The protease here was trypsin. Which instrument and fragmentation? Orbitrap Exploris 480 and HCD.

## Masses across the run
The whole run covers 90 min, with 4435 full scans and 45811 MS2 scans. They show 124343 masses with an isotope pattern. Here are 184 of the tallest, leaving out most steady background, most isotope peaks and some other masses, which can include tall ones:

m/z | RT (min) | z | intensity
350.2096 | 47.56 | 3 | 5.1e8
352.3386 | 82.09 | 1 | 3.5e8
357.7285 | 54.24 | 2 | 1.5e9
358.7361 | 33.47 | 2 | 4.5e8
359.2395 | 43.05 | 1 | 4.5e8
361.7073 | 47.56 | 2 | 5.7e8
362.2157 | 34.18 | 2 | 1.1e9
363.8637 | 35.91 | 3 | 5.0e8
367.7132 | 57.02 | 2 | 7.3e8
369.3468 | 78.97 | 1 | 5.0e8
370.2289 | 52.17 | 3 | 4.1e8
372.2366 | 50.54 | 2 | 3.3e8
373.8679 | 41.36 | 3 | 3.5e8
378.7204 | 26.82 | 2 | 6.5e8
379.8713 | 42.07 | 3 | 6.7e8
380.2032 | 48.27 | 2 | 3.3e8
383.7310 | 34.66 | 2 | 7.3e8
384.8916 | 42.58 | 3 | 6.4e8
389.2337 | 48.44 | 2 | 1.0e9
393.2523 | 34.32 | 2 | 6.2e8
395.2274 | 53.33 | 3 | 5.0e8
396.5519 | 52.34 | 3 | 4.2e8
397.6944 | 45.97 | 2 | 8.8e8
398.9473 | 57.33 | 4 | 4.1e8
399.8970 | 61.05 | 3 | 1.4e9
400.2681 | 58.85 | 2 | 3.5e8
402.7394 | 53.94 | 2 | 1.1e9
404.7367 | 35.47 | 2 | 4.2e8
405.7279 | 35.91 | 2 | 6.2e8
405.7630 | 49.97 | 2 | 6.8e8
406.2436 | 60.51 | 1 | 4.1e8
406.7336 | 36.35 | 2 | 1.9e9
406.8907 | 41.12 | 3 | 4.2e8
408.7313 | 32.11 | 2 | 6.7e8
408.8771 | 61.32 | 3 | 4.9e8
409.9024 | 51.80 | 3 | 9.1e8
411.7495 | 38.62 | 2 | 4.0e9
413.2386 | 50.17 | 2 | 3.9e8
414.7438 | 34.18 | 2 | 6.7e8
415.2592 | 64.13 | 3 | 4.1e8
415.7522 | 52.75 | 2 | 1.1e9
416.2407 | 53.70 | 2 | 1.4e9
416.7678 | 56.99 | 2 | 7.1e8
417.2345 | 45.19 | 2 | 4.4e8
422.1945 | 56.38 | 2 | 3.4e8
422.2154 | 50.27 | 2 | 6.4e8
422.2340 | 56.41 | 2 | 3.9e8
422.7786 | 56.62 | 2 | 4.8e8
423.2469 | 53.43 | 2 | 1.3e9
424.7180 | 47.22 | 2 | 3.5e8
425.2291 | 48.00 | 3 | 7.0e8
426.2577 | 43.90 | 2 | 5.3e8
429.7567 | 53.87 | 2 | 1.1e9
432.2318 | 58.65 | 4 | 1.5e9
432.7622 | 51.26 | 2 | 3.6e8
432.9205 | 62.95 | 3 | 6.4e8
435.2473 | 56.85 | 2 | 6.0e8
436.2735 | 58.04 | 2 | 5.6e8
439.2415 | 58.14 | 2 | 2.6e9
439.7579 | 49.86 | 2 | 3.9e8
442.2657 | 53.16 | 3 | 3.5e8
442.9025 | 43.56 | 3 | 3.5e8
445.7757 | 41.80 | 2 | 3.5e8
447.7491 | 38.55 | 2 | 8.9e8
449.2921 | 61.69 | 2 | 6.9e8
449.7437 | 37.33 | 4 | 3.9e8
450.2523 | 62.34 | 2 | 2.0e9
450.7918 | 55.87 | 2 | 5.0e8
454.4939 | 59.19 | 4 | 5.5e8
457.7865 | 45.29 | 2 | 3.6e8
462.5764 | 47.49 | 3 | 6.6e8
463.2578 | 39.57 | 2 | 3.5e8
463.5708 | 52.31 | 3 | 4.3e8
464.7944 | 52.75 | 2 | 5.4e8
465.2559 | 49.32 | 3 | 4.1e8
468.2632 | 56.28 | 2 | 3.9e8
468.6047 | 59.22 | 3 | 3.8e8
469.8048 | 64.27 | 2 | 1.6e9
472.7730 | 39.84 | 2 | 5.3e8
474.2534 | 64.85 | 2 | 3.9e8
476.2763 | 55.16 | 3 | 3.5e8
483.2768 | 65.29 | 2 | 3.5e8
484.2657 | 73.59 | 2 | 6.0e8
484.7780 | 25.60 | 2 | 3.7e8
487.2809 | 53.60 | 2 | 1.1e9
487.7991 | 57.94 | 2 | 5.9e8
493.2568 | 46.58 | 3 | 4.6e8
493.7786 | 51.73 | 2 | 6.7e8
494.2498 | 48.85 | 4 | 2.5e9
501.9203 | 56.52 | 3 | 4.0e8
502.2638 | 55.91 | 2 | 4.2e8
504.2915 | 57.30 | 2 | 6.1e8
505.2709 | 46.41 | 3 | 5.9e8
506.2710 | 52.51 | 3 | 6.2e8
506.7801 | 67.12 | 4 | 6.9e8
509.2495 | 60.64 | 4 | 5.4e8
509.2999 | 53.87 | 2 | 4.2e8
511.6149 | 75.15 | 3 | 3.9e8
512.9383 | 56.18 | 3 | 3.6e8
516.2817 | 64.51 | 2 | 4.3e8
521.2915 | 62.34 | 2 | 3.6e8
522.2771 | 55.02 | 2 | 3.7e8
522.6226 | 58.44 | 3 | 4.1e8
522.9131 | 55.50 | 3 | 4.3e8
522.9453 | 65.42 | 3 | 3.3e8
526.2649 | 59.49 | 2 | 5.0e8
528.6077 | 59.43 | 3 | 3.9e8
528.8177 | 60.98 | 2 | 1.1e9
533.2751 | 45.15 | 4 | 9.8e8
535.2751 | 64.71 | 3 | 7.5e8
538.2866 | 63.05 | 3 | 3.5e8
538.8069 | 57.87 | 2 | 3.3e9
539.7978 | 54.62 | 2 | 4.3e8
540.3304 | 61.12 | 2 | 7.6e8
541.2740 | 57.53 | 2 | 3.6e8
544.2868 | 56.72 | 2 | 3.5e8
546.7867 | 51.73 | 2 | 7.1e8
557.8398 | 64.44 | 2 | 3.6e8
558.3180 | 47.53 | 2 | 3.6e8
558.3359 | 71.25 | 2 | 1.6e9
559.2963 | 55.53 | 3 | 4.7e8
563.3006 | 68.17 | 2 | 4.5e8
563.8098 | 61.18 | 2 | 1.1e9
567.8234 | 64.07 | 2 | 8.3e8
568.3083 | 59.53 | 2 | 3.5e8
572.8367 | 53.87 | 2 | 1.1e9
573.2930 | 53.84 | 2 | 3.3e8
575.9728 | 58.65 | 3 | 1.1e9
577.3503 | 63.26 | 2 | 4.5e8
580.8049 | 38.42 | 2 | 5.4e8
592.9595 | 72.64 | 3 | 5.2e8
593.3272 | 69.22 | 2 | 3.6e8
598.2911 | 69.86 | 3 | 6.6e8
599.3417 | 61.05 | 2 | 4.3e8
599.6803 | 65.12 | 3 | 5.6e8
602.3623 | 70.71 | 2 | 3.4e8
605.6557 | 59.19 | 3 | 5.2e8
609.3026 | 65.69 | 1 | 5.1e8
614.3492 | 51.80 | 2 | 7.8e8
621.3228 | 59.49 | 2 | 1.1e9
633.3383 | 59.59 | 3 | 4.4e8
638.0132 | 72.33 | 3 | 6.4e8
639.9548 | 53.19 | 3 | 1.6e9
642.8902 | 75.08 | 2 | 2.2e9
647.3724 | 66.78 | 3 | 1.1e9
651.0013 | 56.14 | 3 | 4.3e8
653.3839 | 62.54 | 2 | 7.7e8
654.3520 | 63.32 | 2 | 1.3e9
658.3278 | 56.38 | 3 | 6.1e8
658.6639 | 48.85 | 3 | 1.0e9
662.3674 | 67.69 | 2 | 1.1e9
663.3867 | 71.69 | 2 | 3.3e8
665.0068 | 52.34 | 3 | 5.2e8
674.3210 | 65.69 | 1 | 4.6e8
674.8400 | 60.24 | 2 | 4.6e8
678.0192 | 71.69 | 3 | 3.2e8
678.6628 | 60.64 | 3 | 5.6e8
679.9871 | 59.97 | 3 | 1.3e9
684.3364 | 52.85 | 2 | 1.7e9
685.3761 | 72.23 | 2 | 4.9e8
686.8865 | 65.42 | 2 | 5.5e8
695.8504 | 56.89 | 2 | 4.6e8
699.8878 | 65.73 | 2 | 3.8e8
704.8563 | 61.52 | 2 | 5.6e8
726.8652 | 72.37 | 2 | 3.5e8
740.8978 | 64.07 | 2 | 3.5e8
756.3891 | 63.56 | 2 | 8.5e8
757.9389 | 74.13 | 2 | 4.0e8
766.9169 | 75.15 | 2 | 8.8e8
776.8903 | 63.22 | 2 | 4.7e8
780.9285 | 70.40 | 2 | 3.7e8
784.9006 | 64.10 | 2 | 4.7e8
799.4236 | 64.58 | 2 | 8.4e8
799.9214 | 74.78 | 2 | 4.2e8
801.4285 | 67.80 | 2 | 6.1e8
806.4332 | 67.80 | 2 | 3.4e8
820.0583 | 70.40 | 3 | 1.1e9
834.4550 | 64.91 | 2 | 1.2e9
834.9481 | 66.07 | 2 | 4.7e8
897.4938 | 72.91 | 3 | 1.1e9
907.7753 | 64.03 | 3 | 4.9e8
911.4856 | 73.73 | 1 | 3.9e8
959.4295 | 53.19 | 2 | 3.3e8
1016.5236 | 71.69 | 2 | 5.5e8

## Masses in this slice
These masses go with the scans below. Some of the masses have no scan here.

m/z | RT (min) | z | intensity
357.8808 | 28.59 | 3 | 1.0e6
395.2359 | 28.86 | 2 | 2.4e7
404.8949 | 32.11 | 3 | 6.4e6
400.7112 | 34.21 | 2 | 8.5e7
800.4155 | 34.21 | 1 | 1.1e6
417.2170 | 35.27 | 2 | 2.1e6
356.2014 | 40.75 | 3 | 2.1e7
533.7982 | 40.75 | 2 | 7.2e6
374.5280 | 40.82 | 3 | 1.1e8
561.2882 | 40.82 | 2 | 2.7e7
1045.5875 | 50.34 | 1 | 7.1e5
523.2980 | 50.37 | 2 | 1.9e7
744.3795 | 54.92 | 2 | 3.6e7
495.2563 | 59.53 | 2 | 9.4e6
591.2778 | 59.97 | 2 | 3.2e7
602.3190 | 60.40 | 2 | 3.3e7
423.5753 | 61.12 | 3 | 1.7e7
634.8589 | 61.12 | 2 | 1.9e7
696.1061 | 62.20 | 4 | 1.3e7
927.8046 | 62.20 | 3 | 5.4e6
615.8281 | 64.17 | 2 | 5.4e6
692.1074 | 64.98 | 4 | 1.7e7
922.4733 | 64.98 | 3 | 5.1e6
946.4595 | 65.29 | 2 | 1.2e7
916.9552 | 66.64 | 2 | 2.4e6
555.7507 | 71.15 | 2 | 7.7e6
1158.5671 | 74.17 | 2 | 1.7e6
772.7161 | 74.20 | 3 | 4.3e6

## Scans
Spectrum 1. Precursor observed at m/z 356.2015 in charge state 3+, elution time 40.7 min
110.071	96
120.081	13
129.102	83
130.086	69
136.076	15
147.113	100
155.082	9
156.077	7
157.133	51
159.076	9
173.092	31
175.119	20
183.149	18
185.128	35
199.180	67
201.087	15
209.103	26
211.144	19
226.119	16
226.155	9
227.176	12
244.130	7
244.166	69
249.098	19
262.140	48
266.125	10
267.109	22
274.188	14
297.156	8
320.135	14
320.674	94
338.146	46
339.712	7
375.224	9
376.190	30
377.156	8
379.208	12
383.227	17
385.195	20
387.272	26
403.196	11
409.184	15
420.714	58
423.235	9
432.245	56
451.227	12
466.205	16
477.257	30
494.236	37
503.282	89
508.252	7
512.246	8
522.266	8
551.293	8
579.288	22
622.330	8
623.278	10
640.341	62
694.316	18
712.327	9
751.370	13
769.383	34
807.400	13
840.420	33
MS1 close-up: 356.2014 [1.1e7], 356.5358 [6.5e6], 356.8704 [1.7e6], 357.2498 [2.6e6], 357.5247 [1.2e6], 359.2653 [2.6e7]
Peak annotations: 147.113 is y1 +K; 262.140 is y2 +D; 375.224 is y3 +L; 432.245 is y4 +G; 503.282 is y5 +A; 640.341 is y6 +H; 320.674 is y6 2+; 769.383 is y7 +E; 385.195 is y7 2+; 840.420 is y8 +A; 420.714 is y8 2+; 477.257 is y9 2+ +L; 227.176 is b2 +IL; 129.102 is y1-H2O; 130.086 is y1-NH3; 244.130 is y2-H2O; 622.330 is y6-H2O; 751.370 is y7-H2O; 376.190 is y7-H2O 2+; 199.180 is a2; 157.133 is internal-LA-CO; 173.092 is internal-AE-CO; 185.128 is internal-LA; 201.087 is internal-AE; 209.103 is internal-HA; 249.098 is internal-EH-H2O; 266.125 is internal-HAG; 267.109 is internal-EH; 320.135 is internal-AEH-H2O; 338.146 is internal-AEH; 379.208 is internal-HAGL; 409.184 is internal-AEHA; 451.227 is internal-LAEH; 110.071 is imm H
Proposed sequence: ILAEHAGLDK [very high, 99%]

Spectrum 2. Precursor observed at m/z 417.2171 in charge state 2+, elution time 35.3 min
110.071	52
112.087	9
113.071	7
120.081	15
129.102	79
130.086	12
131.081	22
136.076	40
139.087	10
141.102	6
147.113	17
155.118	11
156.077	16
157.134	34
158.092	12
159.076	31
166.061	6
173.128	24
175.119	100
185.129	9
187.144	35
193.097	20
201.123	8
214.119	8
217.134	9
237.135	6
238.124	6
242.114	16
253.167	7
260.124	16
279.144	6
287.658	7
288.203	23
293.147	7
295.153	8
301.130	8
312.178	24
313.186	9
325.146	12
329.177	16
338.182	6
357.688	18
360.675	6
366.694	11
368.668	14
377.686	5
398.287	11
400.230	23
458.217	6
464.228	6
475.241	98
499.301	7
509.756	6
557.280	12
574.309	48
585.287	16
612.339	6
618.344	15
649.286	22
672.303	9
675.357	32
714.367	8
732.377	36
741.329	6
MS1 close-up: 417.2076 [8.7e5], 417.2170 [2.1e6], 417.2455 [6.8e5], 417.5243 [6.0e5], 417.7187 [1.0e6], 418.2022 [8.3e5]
Peak annotations: 175.119 is y1 +R; 312.178 is y2 +H; 475.241 is y3 +Y; 574.309 is y4 +V; 287.658 is y4 2+; 675.357 is y5 +T; 338.182 is y5 2+; 732.377 is y6 +G; 366.694 is y6 2+; 159.076 is b2 +TG; 260.124 is b3 +T; 158.092 is y1-NH3; 295.153 is y2-NH3; 458.217 is y3-NH3; 557.280 is y4-NH3; 279.144 is y4-NH3 2+; 329.177 is y5-H2O 2+; 714.367 is y6-H2O; 357.688 is y6-H2O 2+; 242.114 is b3-H2O; 131.081 is a2; 173.128 is internal-TV-CO; 201.123 is internal-TV; 301.130 is internal-YH; 110.071 is imm H; 112.087 is imm R-NH3; 136.076 is imm Y
Proposed sequence: TGTVYHR [very high, 99%]

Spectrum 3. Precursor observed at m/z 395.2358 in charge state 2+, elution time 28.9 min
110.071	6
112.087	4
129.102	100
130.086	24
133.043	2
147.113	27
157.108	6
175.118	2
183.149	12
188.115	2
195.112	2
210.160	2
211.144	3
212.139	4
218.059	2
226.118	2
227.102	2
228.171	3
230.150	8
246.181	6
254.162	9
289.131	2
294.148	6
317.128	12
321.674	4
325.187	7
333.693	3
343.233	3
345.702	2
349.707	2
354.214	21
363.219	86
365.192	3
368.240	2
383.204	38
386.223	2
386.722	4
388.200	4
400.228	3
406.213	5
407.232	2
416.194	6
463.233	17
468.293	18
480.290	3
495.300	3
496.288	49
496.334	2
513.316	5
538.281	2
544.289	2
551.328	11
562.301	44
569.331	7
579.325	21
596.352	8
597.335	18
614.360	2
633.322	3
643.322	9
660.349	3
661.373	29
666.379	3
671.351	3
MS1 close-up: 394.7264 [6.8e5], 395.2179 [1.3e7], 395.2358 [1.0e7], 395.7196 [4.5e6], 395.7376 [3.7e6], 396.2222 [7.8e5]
Peak annotations: 147.113 is y1 +K; 246.181 is y2 +V; 406.213 is y3 +C(cam); 463.233 is y4 +G; 562.301 is y5 +V; 661.373 is y6 +V; 228.171 is b2 +KV; 544.289 is b5 +VGC(cam); 129.102 is y1-H2O; 130.086 is y1-NH3; 388.200 is y3-H2O; 210.160 is b2-H2O; 211.144 is b2-NH3; 386.722 is parent-NH3 2+; 317.128 is internal-VGC(cam); 416.194 is internal-VVGC(cam); 133.043 is imm C(cam)
Proposed sequence: KVVGC(cam)VK [very high, 99%]

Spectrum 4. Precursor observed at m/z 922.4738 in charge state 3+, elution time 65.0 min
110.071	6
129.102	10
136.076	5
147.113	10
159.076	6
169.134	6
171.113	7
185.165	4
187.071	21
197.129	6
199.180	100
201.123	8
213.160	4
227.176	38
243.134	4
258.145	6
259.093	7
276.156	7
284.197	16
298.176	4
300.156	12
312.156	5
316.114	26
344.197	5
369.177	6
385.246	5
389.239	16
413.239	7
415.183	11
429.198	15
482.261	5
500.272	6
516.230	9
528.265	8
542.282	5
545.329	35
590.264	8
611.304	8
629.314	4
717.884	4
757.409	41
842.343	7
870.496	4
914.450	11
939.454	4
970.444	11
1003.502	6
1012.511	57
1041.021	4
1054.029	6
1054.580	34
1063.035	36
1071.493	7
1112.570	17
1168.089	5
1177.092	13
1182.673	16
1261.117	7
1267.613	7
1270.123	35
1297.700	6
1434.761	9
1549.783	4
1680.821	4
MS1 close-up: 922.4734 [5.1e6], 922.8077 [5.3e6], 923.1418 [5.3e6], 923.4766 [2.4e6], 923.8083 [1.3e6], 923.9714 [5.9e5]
Peak annotations: 147.113 is y1 +K; 276.156 is y2 +E; 389.239 is y3 +L; 545.329 is y5 +GV; 757.409 is y7 +PD; 870.496 is y8 +L; 1054.580 is y10 +PS; 1182.673 is y11 +K; 1297.700 is y12 +D; 1434.761 is y13 +H; 717.884 is y13 2+; 1549.783 is y14 +D; 1680.821 is y15 +M; 914.450 is y16 2+ +F; 1012.511 is y18 2+ +PV; 1063.035 is y19 2+ +T; 1112.570 is y20 2+ +V; 1177.092 is y21 2+ +E; 1270.123 is y23 2+ +GE; 227.176 is b2 +IL; 284.197 is b3 +G; 413.239 is b4 +E; 542.282 is b5 +E; 129.102 is y1-H2O; 258.145 is y2-H2O; 1003.502 is y18-H2O 2+; 1054.029 is y19-H2O 2+; 1168.089 is y21-H2O 2+; 1261.117 is y23-H2O 2+; 939.454 is b17-H2O 2+; 199.180 is a2; 385.246 is a4; 159.076 is internal-GE-CO; 169.134 is internal-PV-CO; 171.113 is internal-LG; 185.165 is internal-VL-CO; 187.071 is internal-GE; 197.129 is internal-PV; 201.123 is internal-VT; 213.160 is internal-VL; 243.134 is internal-LE; 259.093 is internal-EE; 298.176 is internal-VTP; 300.156 is internal-LGE; 316.114 is internal-GEE; 344.197 is internal-PVF; 369.177 is internal-PDGV; 415.183 is internal-GEEV; 429.198 is internal-LGEE; 482.261 is internal-PDGVL; 590.264 is internal-PVFMD; 611.304 is internal-PDGVLE; 110.071 is imm H
Proposed sequence: ILGEEVTPVFMDHDKPSLPDGVLEK [very high, 99%]

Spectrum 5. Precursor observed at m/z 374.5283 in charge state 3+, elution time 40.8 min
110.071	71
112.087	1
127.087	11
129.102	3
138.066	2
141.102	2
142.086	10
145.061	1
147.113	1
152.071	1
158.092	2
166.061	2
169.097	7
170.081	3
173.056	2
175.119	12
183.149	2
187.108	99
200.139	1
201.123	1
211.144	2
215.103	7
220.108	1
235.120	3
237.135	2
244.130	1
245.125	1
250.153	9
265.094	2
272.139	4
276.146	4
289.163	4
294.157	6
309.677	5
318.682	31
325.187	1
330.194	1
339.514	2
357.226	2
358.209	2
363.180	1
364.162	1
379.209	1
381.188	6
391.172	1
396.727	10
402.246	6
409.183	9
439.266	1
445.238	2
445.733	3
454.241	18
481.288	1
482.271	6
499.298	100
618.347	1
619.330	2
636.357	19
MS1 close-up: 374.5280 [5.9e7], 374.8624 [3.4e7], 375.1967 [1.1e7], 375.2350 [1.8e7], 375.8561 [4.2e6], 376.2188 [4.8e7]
Peak annotations: 175.119 is y1 +R; 289.163 is y2 +N; 402.246 is y3 +I; 499.298 is y4 +P; 250.153 is y4 2+; 636.357 is y5 +H; 318.682 is y5 2+; 396.727 is y7 2+ +GV; 454.241 is y8 2+ +D; 215.103 is b2 +DV; 158.092 is y1-NH3; 272.139 is y2-NH3; 481.288 is y4-H2O; 482.271 is y4-NH3; 619.330 is y5-NH3; 445.238 is y8-H2O 2+; 187.108 is a2; 145.061 is internal-DG-CO; 173.056 is internal-DG; 183.149 is internal-PI-CO; 211.144 is internal-PI; 235.120 is internal-HP; 237.135 is internal-VH; 294.157 is internal-GVH; 325.187 is internal-PIN; 409.183 is internal-DGVH; 110.071 is imm H; 112.087 is imm R-NH3
Proposed sequence: DVDGVHPINR [very high, 99%]

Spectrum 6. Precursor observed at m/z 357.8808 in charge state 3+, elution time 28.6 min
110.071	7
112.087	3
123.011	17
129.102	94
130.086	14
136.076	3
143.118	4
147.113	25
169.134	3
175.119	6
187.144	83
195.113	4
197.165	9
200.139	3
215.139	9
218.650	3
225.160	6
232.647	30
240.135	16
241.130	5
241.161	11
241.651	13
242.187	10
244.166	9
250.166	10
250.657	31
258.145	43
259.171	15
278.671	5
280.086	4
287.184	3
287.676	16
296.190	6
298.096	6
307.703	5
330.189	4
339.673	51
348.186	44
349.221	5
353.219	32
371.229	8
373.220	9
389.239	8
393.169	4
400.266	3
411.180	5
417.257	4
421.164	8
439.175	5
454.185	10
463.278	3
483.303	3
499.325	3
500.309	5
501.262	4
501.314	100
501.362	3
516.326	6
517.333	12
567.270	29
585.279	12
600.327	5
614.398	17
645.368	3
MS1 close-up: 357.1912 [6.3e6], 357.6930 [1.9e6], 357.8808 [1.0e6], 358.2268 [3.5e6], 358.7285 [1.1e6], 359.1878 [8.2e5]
Peak annotations: 147.113 is y1 +K; 417.257 is y3 +NR; 516.326 is y4 +V; 645.368 is y5 +E; 200.139 is b2 +KA; 129.102 is y1-H2O; 130.086 is y1-NH3; 112.087 is imm R-NH3
Proposed sequence: KANIEVNRK [low, 55%]

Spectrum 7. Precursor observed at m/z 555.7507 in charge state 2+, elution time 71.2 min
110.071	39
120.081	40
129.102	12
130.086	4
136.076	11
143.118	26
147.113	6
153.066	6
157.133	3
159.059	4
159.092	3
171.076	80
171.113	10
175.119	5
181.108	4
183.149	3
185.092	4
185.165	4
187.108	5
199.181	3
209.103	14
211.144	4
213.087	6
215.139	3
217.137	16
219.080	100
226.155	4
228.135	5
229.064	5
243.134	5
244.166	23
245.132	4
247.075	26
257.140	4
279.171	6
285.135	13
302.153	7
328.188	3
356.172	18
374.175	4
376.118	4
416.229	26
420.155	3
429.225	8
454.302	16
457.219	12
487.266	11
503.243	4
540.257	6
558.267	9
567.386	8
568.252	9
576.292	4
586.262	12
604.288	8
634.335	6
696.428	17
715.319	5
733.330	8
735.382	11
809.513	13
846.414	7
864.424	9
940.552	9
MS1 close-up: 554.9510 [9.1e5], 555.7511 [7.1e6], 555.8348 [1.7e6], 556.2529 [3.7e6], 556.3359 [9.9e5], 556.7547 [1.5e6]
Peak annotations: 279.171 is y2 +FI; 416.229 is y3 +H; 487.266 is y4 +A; 634.335 is y5 +F; 735.382 is y6 +T; 864.424 is y7 +E; 247.075 is b2 +DM; 376.118 is b3 +E; 846.414 is y7-H2O; 229.064 is b2-H2O; 219.080 is a2; 356.172 is internal-FAH; 457.219 is internal-TFAH; 503.243 is internal-FAHF; 110.071 is imm H; 120.081 is imm F
Proposed sequence: DMETFAHFI [very high, 99%]

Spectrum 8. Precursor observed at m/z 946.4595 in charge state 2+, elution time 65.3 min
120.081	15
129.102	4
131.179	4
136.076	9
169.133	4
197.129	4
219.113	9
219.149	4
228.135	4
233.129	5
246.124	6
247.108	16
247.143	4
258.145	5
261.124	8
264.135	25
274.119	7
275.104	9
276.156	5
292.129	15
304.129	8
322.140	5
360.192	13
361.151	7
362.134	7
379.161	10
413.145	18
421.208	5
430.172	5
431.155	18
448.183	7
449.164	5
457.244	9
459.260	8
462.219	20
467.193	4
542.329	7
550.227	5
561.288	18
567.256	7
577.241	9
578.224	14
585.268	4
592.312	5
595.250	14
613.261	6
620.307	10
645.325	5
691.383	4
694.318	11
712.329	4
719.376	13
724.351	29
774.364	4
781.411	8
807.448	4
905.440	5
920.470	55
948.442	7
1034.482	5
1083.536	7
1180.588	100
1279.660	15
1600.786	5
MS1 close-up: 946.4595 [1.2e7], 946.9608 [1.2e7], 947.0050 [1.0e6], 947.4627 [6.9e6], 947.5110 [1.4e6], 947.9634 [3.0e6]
Peak annotations: 276.156 is y2 +EK; 462.219 is y4 +GE; 561.288 is y5 +V; 724.351 is y6 +Y; 920.470 is y8 +PV; 1083.536 is y9 +Y; 1180.588 is y10 +P; 1279.660 is y11 +V; 1600.786 is y14 +SSF; 292.129 is b2 +QY; 379.161 is b3 +S; 613.261 is b5 +SF; 712.329 is b6 +V; 129.102 is y1-H2O; 258.145 is y2-H2O; 274.119 is b2-H2O; 275.104 is b2-NH3; 361.151 is b3-H2O; 362.134 is b3-NH3; 448.183 is b4-H2O; 449.164 is b4-NH3; 595.250 is b5-H2O; 694.318 is b6-H2O; 264.135 is a2; 585.268 is a5; 169.133 is internal-VP-CO; 197.129 is internal-VP; 219.149 is internal-FV-CO; 233.129 is internal-PY-CO; 247.143 is internal-FV; 261.124 is internal-PY; 304.129 is internal-SSF-H2O; 322.140 is internal-SSF; 360.192 is internal-VPY; 421.208 is internal-SSFV; 457.244 is internal-VPYP; 459.260 is internal-PVYV; 620.307 is internal-PYPVY; 645.325 is internal-PVYVGE; 719.376 is internal-PYPVYV; 120.081 is imm F; 136.076 is imm Y
Proposed sequence: QYSSFVPYPVYVGEEK [very high, 99%]

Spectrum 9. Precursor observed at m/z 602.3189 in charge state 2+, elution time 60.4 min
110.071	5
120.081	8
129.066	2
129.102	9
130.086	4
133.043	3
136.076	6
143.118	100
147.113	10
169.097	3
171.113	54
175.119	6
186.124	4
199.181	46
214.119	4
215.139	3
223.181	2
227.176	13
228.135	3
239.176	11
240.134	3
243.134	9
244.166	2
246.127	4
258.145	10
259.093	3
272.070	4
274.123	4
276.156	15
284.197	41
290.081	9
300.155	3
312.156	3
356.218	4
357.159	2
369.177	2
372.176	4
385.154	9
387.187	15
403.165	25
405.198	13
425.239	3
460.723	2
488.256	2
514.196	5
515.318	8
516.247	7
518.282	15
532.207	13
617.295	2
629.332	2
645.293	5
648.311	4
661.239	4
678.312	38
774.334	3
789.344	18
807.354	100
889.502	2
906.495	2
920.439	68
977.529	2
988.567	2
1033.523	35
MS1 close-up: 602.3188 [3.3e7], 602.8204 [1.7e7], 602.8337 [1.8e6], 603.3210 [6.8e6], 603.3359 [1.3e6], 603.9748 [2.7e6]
Peak annotations: 147.113 is y1 +K; 276.156 is y2 +E; 405.198 is y3 +E; 518.282 is y4 +L; 678.312 is y5 +C(cam); 807.354 is y6 +E; 920.439 is y7 +I; 460.723 is y7 2+; 1033.523 is y8 +L; 171.113 is b2 +GI; 284.197 is b3 +L; 129.102 is y1-H2O; 130.086 is y1-NH3; 258.145 is y2-H2O; 387.187 is y3-H2O; 789.344 is y6-H2O; 143.118 is a2; 199.181 is internal-IL-CO; 215.139 is internal-IE-CO; 227.176 is internal-IL; 243.134 is internal-IE; 246.127 is internal-C(cam)L-CO; 259.093 is internal-EE; 272.070 is internal-EC(cam)-H2O; 274.123 is internal-C(cam)L; 290.081 is internal-EC(cam); 356.218 is internal-LIE; 372.176 is internal-LEE; 385.154 is internal-IEC(cam)-H2O; 403.165 is internal-IEC(cam); 516.247 is internal-LIEC(cam); 532.207 is internal-EC(cam)LE; 133.043 is imm C(cam)
Proposed sequence: GILIEC(cam)LEEK [very high, 99%]

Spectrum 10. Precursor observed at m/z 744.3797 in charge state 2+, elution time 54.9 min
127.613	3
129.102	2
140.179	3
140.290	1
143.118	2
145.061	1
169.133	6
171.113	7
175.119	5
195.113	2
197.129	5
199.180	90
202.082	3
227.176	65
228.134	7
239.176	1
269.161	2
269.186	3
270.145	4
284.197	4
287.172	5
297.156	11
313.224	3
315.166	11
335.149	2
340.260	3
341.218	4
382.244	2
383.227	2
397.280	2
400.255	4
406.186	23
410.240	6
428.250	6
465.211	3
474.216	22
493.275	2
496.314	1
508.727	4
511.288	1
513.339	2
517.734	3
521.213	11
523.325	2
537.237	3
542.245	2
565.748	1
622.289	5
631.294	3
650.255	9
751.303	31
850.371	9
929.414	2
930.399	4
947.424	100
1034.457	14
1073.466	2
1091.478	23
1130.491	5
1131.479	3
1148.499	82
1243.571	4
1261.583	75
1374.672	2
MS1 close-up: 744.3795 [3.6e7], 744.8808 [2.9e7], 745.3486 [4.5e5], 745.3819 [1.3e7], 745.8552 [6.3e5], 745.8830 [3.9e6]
Peak annotations: 175.119 is y1 +R; 335.149 is y2 +C(cam); 406.186 is y3 +A; 521.213 is y4 +D; 650.255 is y5 +E; 751.303 is y6 +T; 850.371 is y7 +V; 947.424 is y8 +P; 474.216 is y8 2+; 1034.457 is y9 +S; 517.734 is y9 2+; 1091.478 is y10 +G; 1148.499 is y11 +G; 1261.583 is y12 +L; 631.294 is y12 2+; 1374.672 is y13 +I; 227.176 is b2 +II; 340.260 is b3 +L; 397.280 is b4 +G; 929.414 is y8-H2O; 930.399 is y8-NH3; 465.211 is y8-H2O 2+; 508.727 is y9-H2O 2+; 1073.466 is y10-H2O; 537.237 is y10-H2O 2+; 1130.491 is y11-H2O; 1131.479 is y11-NH3; 565.748 is y11-H2O 2+; 1243.571 is y12-H2O; 622.289 is y12-H2O 2+; 523.325 is b6-H2O; 199.180 is a2; 143.118 is internal-LG-CO; 145.061 is internal-GS; 169.133 is internal-PV-CO; 171.113 is internal-LG; 197.129 is internal-PV; 202.082 is internal-GGS; 228.134 is internal-LGG; 284.197 is internal-ILG; 315.166 is internal-LGGS; 341.218 is internal-ILGG; 542.245 is internal-PVTED
Proposed sequence: IILGGSPVTEDAC(cam)R [very high, 99%]

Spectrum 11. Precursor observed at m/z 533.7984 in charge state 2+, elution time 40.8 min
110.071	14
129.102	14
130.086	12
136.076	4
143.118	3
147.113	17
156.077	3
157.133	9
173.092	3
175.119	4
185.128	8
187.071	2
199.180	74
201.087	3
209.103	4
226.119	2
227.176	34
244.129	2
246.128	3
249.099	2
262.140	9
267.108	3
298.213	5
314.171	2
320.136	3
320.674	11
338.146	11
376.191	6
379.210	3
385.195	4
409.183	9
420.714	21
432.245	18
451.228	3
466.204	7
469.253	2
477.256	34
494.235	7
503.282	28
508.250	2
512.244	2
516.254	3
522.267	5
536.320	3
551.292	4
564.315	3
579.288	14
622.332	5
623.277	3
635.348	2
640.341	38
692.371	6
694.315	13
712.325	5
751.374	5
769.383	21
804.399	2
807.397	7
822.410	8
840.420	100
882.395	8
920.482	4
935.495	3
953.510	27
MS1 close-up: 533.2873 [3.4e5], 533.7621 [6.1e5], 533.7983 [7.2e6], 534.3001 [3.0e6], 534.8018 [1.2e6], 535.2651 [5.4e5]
The same neutral mass as scan 1, in a different charge state and at about the same time. Recurring here: that scan's y5, y6, y6 2+, y7, y7 2+, y8, y8 2+ and y9 2+.
Peak annotations: 147.113 is y1 +K; 262.140 is y2 +D; 432.245 is y4 +GL; 503.282 is y5 +A; 640.341 is y6 +H; 320.674 is y6 2+; 769.383 is y7 +E; 385.195 is y7 2+; 840.420 is y8 +A; 420.714 is y8 2+; 953.510 is y9 +L; 477.256 is y9 2+; 227.176 is b2 +IL; 298.213 is b3 +A; 564.315 is b5 +EH; 635.348 is b6 +A; 692.371 is b7 +G; 920.482 is b9 +LD; 129.102 is y1-H2O; 130.086 is y1-NH3; 244.129 is y2-H2O; 622.332 is y6-H2O; 751.374 is y7-H2O; 376.191 is y7-H2O 2+; 822.410 is y8-H2O; 935.495 is y9-H2O; 199.180 is a2; 536.320 is a5; 157.133 is internal-LA-CO; 173.092 is internal-AE-CO; 185.128 is internal-LA; 201.087 is internal-AE; 209.103 is internal-HA; 249.099 is internal-EH-H2O; 267.108 is internal-EH; 314.171 is internal-LAE; 320.136 is internal-AEH-H2O; 338.146 is internal-AEH; 379.210 is internal-HAGL; 409.183 is internal-AEHA; 451.228 is internal-LAEH; 110.071 is imm H
Proposed sequence: ILAEHAGLDK [very high, 99%]

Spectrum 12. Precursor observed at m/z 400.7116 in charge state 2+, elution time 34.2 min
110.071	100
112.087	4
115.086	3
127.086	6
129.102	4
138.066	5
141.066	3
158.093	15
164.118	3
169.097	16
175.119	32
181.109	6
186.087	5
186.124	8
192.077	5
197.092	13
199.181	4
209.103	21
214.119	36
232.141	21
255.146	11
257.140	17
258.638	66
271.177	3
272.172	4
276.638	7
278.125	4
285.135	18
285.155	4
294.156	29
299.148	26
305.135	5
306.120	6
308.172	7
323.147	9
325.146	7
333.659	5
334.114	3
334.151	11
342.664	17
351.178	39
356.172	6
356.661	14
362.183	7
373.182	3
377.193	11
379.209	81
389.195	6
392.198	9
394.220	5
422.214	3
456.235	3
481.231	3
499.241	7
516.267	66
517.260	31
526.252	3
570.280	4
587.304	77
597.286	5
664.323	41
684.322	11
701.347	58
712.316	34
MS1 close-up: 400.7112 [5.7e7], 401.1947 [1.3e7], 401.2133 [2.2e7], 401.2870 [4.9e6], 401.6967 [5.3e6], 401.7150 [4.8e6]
Peak annotations: 175.119 is y1 +R; 232.141 is y2 +G; 379.209 is y3 +F; 516.267 is y4 +H; 258.638 is y4 2+; 587.304 is y5 +A; 294.156 is y5 2+; 701.347 is y6 +N; 351.178 is y6 2+; 214.119 is b2 +VN; 285.155 is b3 +A; 422.214 is b4 +H; 158.093 is y1-NH3; 362.183 is y3-NH3; 499.241 is y4-NH3; 570.280 is y5-NH3; 684.322 is y6-NH3; 342.664 is y6-NH3 2+; 197.092 is b2-NH3; 186.124 is a2; 394.220 is a4; 392.198 is parent-NH3 2+; 181.109 is internal-AH-CO; 186.087 is internal-NA; 209.103 is internal-AH; 257.140 is internal-HF-CO; 285.135 is internal-HF; 323.147 is internal-NAH; 356.172 is internal-AHF; 110.071 is imm H; 112.087 is imm R-NH3
Proposed sequence: VNAHFGR [very high, 99%]

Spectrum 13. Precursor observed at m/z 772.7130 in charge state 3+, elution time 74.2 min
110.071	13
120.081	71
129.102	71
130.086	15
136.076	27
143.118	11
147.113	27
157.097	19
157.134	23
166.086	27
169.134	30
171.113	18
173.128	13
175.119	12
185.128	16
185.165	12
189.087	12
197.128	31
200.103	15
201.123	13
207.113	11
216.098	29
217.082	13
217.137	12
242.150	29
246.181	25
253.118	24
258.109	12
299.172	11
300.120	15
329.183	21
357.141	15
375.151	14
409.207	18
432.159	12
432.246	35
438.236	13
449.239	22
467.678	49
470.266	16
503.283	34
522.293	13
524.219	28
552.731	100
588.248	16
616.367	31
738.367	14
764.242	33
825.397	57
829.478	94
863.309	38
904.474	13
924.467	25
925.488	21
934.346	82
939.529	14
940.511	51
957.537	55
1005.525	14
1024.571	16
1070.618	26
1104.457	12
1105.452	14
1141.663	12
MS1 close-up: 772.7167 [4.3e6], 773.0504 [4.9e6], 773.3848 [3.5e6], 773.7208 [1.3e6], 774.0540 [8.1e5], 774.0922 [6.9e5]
Peak annotations: 147.113 is y1 +K; 409.207 is y3 +FD; 522.293 is y4 +I; 738.367 is y6 +SE; 825.397 is y7 +S; 924.467 is y8 +V; 217.082 is b2 +DT; 375.151 is b4 +TG; 129.102 is y1-H2O; 130.086 is y1-NH3; 300.120 is b3-H2O; 357.141 is b4-H2O; 189.087 is a2; 120.081 is imm F
Proposed sequence: DTTGISQIVFDNTVSSEIFDK [high, 90%]

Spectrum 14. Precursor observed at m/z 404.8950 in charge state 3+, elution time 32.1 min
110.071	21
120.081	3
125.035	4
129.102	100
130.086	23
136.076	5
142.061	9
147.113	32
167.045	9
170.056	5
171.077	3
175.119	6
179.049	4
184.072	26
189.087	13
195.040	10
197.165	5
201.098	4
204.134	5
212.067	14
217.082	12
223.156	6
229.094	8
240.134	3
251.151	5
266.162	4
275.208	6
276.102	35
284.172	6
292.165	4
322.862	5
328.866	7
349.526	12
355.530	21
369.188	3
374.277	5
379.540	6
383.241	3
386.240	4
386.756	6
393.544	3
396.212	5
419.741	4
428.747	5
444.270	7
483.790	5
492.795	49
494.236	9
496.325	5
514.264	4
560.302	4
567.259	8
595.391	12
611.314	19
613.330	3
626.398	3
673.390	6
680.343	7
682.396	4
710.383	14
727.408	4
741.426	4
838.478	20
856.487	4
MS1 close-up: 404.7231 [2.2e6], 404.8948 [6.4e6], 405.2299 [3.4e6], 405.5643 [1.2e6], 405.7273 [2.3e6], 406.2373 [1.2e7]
Peak annotations: 147.113 is y1 +K; 275.208 is y2 +K; 374.277 is y3 +V; 386.756 is y6 2+ +RLE; 444.270 is y7 2+ +D; 492.795 is y8 2+ +P; 328.866 is y8 3+; 229.094 is b2 +NN; 129.102 is y1-H2O; 130.086 is y1-NH3; 483.790 is y8-H2O 2+; 212.067 is b2-NH3; 201.098 is a2; 369.188 is internal-PDR; 514.264 is internal-DRLE; 611.314 is internal-PDRLE; 710.383 is internal-PDRLEV
Proposed sequence: NNPDRLEVKK [very high, 99%]

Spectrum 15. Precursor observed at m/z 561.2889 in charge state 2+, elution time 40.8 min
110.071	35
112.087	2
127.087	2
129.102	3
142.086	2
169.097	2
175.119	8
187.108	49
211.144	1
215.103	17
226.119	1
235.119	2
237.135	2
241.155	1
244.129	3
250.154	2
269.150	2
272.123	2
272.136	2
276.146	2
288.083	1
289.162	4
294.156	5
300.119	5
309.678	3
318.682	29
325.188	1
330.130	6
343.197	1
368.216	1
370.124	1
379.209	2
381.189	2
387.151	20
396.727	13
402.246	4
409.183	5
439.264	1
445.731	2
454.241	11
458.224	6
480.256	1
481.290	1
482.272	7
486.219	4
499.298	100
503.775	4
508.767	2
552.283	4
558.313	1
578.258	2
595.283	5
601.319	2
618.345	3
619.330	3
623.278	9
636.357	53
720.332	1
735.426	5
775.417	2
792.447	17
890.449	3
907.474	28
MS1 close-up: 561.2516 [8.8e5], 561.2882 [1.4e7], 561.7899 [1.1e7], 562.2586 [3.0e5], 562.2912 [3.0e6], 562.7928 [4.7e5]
Same neutral mass as scan 5, in a different charge state and at about the same time. Shared peaks include scan 5's y1, y2, y3, y4, y5, y5 2+, y7 2+ and y8 2+.
Peak annotations: 175.119 is y1 +R; 289.162 is y2 +N; 402.246 is y3 +I; 499.298 is y4 +P; 636.357 is y5 +H; 318.682 is y5 2+; 735.426 is y6 +V; 368.216 is y6 2+; 792.447 is y7 +G; 396.727 is y7 2+; 907.474 is y8 +D; 454.241 is y8 2+; 503.775 is y9 2+ +V; 215.103 is b2 +DV; 330.130 is b3 +D; 387.151 is b4 +G; 486.219 is b5 +V; 623.278 is b6 +H; 720.332 is b7 +P; 272.136 is y2-NH3; 481.290 is y4-H2O; 482.272 is y4-NH3; 619.330 is y5-NH3; 775.417 is y7-NH3; 890.449 is y8-NH3; 445.731 is y8-NH3 2+; 187.108 is a2; 458.224 is a5; 595.283 is a6; 552.283 is parent-H2O 2+; 211.144 is internal-PI; 235.119 is internal-HP; 237.135 is internal-VH; 272.123 is internal-VDG; 294.156 is internal-GVH; 325.188 is internal-PIN; 409.183 is internal-DGVH; 110.071 is imm H; 112.087 is imm R-NH3
Proposed sequence: DVDGVHPINR [very high, 99%]

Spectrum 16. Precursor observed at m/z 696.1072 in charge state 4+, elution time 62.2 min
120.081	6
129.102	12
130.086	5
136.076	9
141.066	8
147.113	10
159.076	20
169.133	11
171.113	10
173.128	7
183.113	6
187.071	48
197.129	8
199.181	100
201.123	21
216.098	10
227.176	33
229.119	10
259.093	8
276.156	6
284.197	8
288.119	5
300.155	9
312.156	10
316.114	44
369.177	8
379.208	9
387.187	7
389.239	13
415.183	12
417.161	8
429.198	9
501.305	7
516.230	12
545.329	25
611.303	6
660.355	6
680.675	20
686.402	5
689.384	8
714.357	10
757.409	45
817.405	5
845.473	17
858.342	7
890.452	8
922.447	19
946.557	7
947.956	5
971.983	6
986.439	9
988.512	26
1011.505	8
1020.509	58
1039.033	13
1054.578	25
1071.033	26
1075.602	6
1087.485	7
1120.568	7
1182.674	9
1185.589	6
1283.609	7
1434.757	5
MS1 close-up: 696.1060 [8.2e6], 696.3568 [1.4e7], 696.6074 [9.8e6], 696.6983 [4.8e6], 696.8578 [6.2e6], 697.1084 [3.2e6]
Relative to scan 4, the neutral mass is about 16.00 Da heavier. The peaks in common include scan 4's y1, y2, y3, y5, y7, y10, y11 and y13. Moved by the same mass, divided by the ion's charge: scan 4's y16 2+ to 922.447, y18 2+ to 1020.509, y19 2+ to 1071.033, y20 2+ to 1120.568.
Peak annotations: 147.113 is y1 +K; 276.156 is y2 +E; 389.239 is y3 +L; 545.329 is y5 +GV; 660.355 is y6 +D; 757.409 is y7 +P; 379.208 is y7 2+; 1054.578 is y10 +PSL; 1182.674 is y11 +K; 1434.757 is y13 +HD; 922.447 is y16 2+ +FM(ox)D; 971.983 is y17 2+ +V; 1020.509 is y18 2+ +P; 680.675 is y18 3+; 1071.033 is y19 2+ +T; 714.357 is y19 3+; 1120.568 is y20 2+ +V; 227.176 is b2 +IL; 284.197 is b3 +G; 129.102 is y1-H2O; 130.086 is y1-NH3; 890.452 is y16-CH4SO 2+; 988.512 is y18-CH4SO 2+; 1011.505 is y18-H2O 2+; 1039.033 is y19-CH4SO 2+; 947.956 is b17-NH3 2+; 199.181 is a2; 159.076 is internal-GE-CO; 169.133 is internal-PV-CO; 171.113 is internal-LG; 173.128 is internal-VT-CO; 183.113 is internal-VT-H2O; 187.071 is internal-GE; 197.129 is internal-PV; 201.123 is internal-VT; 229.119 is internal-EV; 259.093 is internal-EE; 300.155 is internal-LGE; 316.114 is internal-GEE; 369.177 is internal-PDGV; 415.183 is internal-GEEV; 429.198 is internal-LGEE; 611.303 is internal-PDGVLE; 120.081 is imm F
Proposed sequence: ILGEEVTPVFM(ox)DHDKPSLPDGVLEK [very high, 99%]

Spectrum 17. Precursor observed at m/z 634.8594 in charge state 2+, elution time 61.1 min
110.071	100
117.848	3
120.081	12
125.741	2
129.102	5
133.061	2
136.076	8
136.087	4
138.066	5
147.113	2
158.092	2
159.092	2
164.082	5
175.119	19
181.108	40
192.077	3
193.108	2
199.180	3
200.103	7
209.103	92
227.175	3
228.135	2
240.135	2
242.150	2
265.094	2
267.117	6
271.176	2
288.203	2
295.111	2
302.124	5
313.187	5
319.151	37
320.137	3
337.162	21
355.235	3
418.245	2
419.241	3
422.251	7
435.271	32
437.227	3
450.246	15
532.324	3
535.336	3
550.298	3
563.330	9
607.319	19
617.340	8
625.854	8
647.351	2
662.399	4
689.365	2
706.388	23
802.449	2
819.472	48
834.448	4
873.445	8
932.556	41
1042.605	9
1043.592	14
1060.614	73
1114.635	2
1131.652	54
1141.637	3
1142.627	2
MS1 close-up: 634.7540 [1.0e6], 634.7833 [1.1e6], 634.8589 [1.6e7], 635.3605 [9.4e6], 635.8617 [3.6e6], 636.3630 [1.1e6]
Peak annotations: 175.119 is y1 +R; 288.203 is y2 +L; 435.271 is y3 +F; 550.298 is y4 +D; 607.319 is y5 +G; 706.388 is y6 +V; 819.472 is y7 +L; 932.556 is y8 +I; 1060.614 is y9 +Q; 1131.652 is y10 +A; 209.103 is b2 +HA; 337.162 is b3 +Q; 450.246 is b4 +I; 563.330 is b5 +L; 662.399 is b6 +V; 834.448 is b8 +GD; 158.092 is y1-NH3; 271.176 is y2-NH3; 418.245 is y3-NH3; 689.365 is y6-NH3; 802.449 is y7-NH3; 1042.605 is y9-H2O; 1043.592 is y9-NH3; 1114.635 is y10-NH3; 319.151 is b3-H2O; 320.137 is b3-NH3; 181.108 is a2; 422.251 is a4; 535.336 is a5; 625.854 is parent-H2O 2+; 199.180 is internal-IL-CO; 200.103 is internal-AQ; 227.175 is internal-IL; 242.150 is internal-QI; 313.187 is internal-AQI; 355.235 is internal-QIL; 110.071 is imm H; 120.081 is imm F
Proposed sequence: HAQILVGDFLR [very high, 99%]

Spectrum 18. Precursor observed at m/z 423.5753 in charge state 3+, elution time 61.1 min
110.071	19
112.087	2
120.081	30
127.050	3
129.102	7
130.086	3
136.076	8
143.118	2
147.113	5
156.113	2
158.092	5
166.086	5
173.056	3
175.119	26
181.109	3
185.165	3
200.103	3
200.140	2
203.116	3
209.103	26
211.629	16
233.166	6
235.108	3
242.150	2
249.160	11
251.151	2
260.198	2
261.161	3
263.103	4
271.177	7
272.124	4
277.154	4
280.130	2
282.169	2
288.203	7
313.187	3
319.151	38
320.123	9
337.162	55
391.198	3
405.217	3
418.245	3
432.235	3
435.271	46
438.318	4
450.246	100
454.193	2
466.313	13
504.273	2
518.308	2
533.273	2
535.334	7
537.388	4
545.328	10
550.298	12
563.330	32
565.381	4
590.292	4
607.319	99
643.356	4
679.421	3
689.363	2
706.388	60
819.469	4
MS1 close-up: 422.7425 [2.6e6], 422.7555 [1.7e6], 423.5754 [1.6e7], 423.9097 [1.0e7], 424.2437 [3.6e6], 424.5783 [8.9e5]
Same neutral mass as scan 17, at another charge and at about the same time. Shared peaks include that scan's b5, y1, y2, y3, y4, y5, y6 and y7.
Peak annotations: 175.119 is y1 +R; 288.203 is y2 +L; 435.271 is y3 +F; 550.298 is y4 +D; 607.319 is y5 +G; 706.388 is y6 +V; 819.469 is y7 +L; 209.103 is b2 +HA; 337.162 is b3 +Q; 450.246 is b4 +I; 563.330 is b5 +L; 282.169 is b5 2+; 158.092 is y1-NH3; 271.177 is y2-NH3; 418.245 is y3-NH3; 533.273 is y4-NH3; 590.292 is y5-NH3; 689.363 is y6-NH3; 319.151 is b3-H2O; 432.235 is b4-H2O; 181.109 is a2; 535.334 is a5; 173.056 is internal-GD; 200.103 is internal-AQ; 233.166 is internal-FL-CO; 235.108 is internal-DF-CO; 242.150 is internal-QI; 261.161 is internal-FL; 263.103 is internal-DF; 272.124 is internal-VGD; 313.187 is internal-AQI; 320.123 is internal-GDF; 110.071 is imm H; 112.087 is imm R-NH3; 120.081 is imm F
Proposed sequence: HAQILVGDFLR [very high, 99%]

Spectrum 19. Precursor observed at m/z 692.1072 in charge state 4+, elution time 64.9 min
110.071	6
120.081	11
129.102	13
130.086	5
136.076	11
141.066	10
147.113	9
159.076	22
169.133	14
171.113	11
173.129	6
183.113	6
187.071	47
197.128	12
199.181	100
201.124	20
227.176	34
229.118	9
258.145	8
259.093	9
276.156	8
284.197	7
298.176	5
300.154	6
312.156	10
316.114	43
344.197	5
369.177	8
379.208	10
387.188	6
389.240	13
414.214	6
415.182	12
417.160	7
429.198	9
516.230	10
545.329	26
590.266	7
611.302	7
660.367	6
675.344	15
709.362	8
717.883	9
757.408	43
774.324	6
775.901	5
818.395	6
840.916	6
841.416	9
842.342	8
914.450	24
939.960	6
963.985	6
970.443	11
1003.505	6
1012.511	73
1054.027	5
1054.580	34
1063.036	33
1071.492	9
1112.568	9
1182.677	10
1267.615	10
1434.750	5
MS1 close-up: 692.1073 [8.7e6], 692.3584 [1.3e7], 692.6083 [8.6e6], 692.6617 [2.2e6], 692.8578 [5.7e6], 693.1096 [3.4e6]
Same neutral mass as scan 4, at another charge and at about the same time. The peaks in common include scan 4's y10, y11, y13, y13 2+, y16 2+, y18 2+, y19 2+ and y20 2+.
Peak annotations: 147.113 is y1 +K; 276.156 is y2 +E; 389.240 is y3 +L; 545.329 is y5 +GV; 757.408 is y7 +PD; 379.208 is y7 2+; 1054.580 is y10 +PSL; 1182.677 is y11 +K; 1434.750 is y13 +HD; 717.883 is y13 2+; 840.916 is y15 2+ +MD; 914.450 is y16 2+ +F; 963.985 is y17 2+ +V; 1012.511 is y18 2+ +P; 675.344 is y18 3+; 1063.036 is y19 2+ +T; 1112.568 is y20 2+ +V; 227.176 is b2 +IL; 284.197 is b3 +G; 129.102 is y1-H2O; 130.086 is y1-NH3; 258.145 is y2-H2O; 1003.505 is y18-H2O 2+; 1054.027 is y19-H2O 2+; 939.960 is b17-NH3 2+; 199.181 is a2; 159.076 is internal-GE-CO; 169.133 is internal-PV-CO; 171.113 is internal-LG; 173.129 is internal-VT-CO; 183.113 is internal-VT-H2O; 187.071 is internal-GE; 197.128 is internal-PV; 201.124 is internal-VT; 229.118 is internal-EV; 259.093 is internal-EE; 298.176 is internal-VTP; 300.154 is internal-LGE; 316.114 is internal-GEE; 344.197 is internal-PVF; 369.177 is internal-PDGV; 415.182 is internal-GEEV; 429.198 is internal-LGEE; 590.266 is internal-PVFMD; 611.302 is internal-PDGVLE; 110.071 is imm H; 120.081 is imm F; 841.416 is y15 2+ isotope
Proposed sequence: ILGEEVTPVFMDHDKPSLPDGVLEK [very high, 99%]

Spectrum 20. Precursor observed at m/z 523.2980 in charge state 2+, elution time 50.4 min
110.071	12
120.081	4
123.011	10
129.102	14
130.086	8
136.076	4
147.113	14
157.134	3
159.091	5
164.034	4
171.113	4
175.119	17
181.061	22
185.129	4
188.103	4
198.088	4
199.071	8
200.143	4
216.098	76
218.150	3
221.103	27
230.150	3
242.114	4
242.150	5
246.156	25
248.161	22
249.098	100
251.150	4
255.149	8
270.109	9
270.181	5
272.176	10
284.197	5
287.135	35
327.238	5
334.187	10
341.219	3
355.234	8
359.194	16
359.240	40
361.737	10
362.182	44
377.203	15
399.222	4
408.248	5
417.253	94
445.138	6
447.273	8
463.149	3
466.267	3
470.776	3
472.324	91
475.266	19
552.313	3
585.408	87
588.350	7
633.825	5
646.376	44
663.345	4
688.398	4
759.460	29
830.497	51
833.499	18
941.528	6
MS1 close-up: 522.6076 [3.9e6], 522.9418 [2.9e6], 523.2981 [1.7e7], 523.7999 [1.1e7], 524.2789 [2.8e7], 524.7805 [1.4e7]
Peak annotations: 147.113 is y1 +K; 248.161 is y2 +T; 377.203 is y3 +E; 646.376 is y6 +GLV; 759.460 is y7 +L; 830.497 is y8 +A; 216.098 is b2 +SQ; 287.135 is b3 +A; 129.102 is y1-H2O; 130.086 is y1-NH3; 230.150 is y2-H2O; 359.194 is y3-H2O; 941.528 is y9-NH3; 470.776 is y9-H2O 2+; 198.088 is b2-H2O; 199.071 is b2-NH3; 270.109 is b3-NH3; 552.313 is b6-H2O; 188.103 is a2; 242.150 is internal-ALG; 270.181 is internal-GLV; 284.197 is internal-LGL; 355.234 is internal-ALGL; 399.222 is internal-GLVE
Proposed sequence: SQALGLVETK [high, 95%]

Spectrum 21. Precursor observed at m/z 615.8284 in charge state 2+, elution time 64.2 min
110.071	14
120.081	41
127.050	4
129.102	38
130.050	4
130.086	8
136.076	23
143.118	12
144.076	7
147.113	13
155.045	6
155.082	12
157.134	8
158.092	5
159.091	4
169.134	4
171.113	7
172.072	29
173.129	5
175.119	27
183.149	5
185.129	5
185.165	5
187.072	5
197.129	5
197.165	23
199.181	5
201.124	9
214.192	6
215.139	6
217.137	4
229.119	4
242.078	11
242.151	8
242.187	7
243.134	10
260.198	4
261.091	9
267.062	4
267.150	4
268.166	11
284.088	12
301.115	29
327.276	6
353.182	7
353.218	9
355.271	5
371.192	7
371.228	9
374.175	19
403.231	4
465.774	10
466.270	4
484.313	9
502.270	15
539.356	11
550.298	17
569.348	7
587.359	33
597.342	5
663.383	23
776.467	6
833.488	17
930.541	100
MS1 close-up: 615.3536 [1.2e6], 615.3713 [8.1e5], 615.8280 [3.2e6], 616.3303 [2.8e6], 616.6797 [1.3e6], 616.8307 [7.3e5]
Peak annotations: 175.119 is y1 +R; 403.231 is y3 +LD; 550.298 is y4 +F; 663.383 is y5 +I; 776.467 is y6 +I; 833.488 is y7 +G; 930.541 is y8 +P; 465.774 is y8 2+; 172.072 is b2 +NG; 301.115 is b3 +E; 158.092 is y1-NH3; 155.045 is b2-NH3; 284.088 is b3-NH3; 144.076 is a2; 143.118 is internal-GI-CO; 155.082 is internal-PG; 171.113 is internal-GI; 187.072 is internal-GE; 201.124 is internal-LD-CO; 229.119 is internal-LD; 268.166 is internal-PGI; 120.081 is imm F
Proposed sequence: NGEPGIIFLDR [very high, 99%]

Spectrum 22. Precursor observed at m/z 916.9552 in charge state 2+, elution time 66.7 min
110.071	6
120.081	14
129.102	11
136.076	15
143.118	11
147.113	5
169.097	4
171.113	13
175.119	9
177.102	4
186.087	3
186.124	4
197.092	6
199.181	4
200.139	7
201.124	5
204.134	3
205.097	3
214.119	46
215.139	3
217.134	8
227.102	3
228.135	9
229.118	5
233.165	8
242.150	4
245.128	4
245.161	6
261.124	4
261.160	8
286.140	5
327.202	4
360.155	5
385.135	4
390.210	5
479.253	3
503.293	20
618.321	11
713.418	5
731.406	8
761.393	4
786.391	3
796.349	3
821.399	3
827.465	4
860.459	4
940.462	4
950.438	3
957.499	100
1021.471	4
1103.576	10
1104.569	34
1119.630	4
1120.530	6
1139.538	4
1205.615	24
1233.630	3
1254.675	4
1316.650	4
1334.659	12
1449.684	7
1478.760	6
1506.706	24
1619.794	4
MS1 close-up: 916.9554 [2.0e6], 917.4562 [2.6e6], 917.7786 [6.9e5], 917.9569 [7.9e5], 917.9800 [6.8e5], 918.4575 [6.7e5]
Peak annotations: 175.119 is y1 +R; 390.210 is y3 +TN; 503.293 is y4 +L; 618.321 is y5 +D; 731.406 is y6 +I; 957.499 is y8 +PE; 479.253 is y8 2+; 1104.569 is y9 +F; 1205.615 is y10 +T; 1334.659 is y11 +E; 1449.684 is y12 +D; 1506.706 is y13 +G; 1619.794 is y14 +I; 214.119 is b2 +VN; 327.202 is b3 +I; 1316.650 is y11-H2O; 197.092 is b2-NH3; 186.124 is a2; 143.118 is internal-IG-CO; 171.113 is internal-IG; 200.139 is internal-NI-CO; 201.124 is internal-ID-CO; 215.139 is internal-LT; 217.134 is internal-FP-CO; 227.102 is internal-PE; 228.135 is internal-NI; 229.118 is internal-ID; 245.128 is internal-FP; 286.140 is internal-IGD; 120.081 is imm F
Proposed sequence: VNIGDETFPEIDLTNR [very high, 99%]

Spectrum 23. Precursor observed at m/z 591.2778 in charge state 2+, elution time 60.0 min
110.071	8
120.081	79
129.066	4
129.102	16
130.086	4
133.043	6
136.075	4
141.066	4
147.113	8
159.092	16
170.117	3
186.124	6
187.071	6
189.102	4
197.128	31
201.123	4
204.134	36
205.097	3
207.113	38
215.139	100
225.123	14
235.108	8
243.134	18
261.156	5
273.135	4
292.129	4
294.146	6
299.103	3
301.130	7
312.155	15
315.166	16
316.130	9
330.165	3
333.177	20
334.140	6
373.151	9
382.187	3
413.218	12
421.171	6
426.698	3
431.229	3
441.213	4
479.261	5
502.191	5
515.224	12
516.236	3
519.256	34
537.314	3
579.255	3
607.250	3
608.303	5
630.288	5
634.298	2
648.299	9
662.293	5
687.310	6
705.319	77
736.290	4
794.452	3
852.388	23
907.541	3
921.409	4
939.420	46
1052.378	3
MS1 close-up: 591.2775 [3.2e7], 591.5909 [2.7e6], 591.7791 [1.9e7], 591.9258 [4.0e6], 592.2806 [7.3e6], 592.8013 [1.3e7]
Peak annotations: 147.113 is y1 +K; 204.134 is y2 +G; 333.177 is y3 +E; 519.256 is y4 +W; 648.299 is y5 +E; 705.319 is y6 +G; 852.388 is y7 +F; 426.698 is y7 2+; 939.420 is y8 +S; 243.134 is b2 +EL; 330.165 is b3 +S; 129.102 is y1-H2O; 130.086 is y1-NH3; 186.124 is y2-H2O; 315.166 is y3-H2O; 630.288 is y5-H2O; 687.310 is y6-H2O; 921.409 is y8-H2O; 225.123 is b2-H2O; 312.155 is b3-H2O; 215.139 is a2; 187.071 is internal-GE; 201.123 is internal-LS; 205.097 is internal-FG; 207.113 is internal-SF-CO; 235.108 is internal-SF; 292.129 is internal-SFG; 316.130 is internal-EW; 334.140 is internal-FGE; 373.151 is internal-GEW; 421.171 is internal-SFGE; 502.191 is internal-GEWE; 120.081 is imm F; 159.092 is imm W
Proposed sequence: ELSFGEWEGK [very high, 99%]
Looks chimeric with: HYVDFC(cam)DDIEAFNK, 3+, precursor 591.59. Ions: 261.156 is y2; 301.130 is b2; 479.261 is y4; 515.224 is b4; 608.303 is y5; 662.293 is b5; 1052.378 is b8

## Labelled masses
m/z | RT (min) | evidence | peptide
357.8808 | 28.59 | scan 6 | KANIEVNRK (uncertain)
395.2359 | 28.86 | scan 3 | KVVGC(cam)VK
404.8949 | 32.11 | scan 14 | NNPDRLEVKK
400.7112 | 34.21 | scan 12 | VNAHFGR
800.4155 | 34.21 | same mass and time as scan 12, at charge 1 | VNAHFGR
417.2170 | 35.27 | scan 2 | TGTVYHR
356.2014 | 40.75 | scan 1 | ILAEHAGLDK
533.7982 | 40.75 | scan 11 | ILAEHAGLDK
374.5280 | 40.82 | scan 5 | DVDGVHPINR
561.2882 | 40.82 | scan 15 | DVDGVHPINR
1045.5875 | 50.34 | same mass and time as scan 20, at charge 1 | SQALGLVETK
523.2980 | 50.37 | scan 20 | SQALGLVETK
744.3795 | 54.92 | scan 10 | IILGGSPVTEDAC(cam)R
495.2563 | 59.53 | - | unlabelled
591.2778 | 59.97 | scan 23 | ELSFGEWEGK
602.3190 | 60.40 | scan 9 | GILIEC(cam)LEEK
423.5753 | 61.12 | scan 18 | HAQILVGDFLR
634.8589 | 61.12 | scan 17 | HAQILVGDFLR
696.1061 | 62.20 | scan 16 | ILGEEVTPVFM(ox)DHDKPSLPDGVLEK
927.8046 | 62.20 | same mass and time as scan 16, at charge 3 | ILGEEVTPVFM(ox)DHDKPSLPDGVLEK
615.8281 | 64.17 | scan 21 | NGEPGIIFLDR
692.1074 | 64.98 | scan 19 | ILGEEVTPVFMDHDKPSLPDGVLEK
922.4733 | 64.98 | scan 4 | ILGEEVTPVFMDHDKPSLPDGVLEK
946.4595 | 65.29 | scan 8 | QYSSFVPYPVYVGEEK
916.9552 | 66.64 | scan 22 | VNIGDETFPEIDLTNR
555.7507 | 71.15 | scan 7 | DMETFAHFI
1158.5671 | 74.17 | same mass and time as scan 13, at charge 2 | DTTGISQIVFDNTVSSEIFDK
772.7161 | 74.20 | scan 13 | DTTGISQIVFDNTVSSEIFDK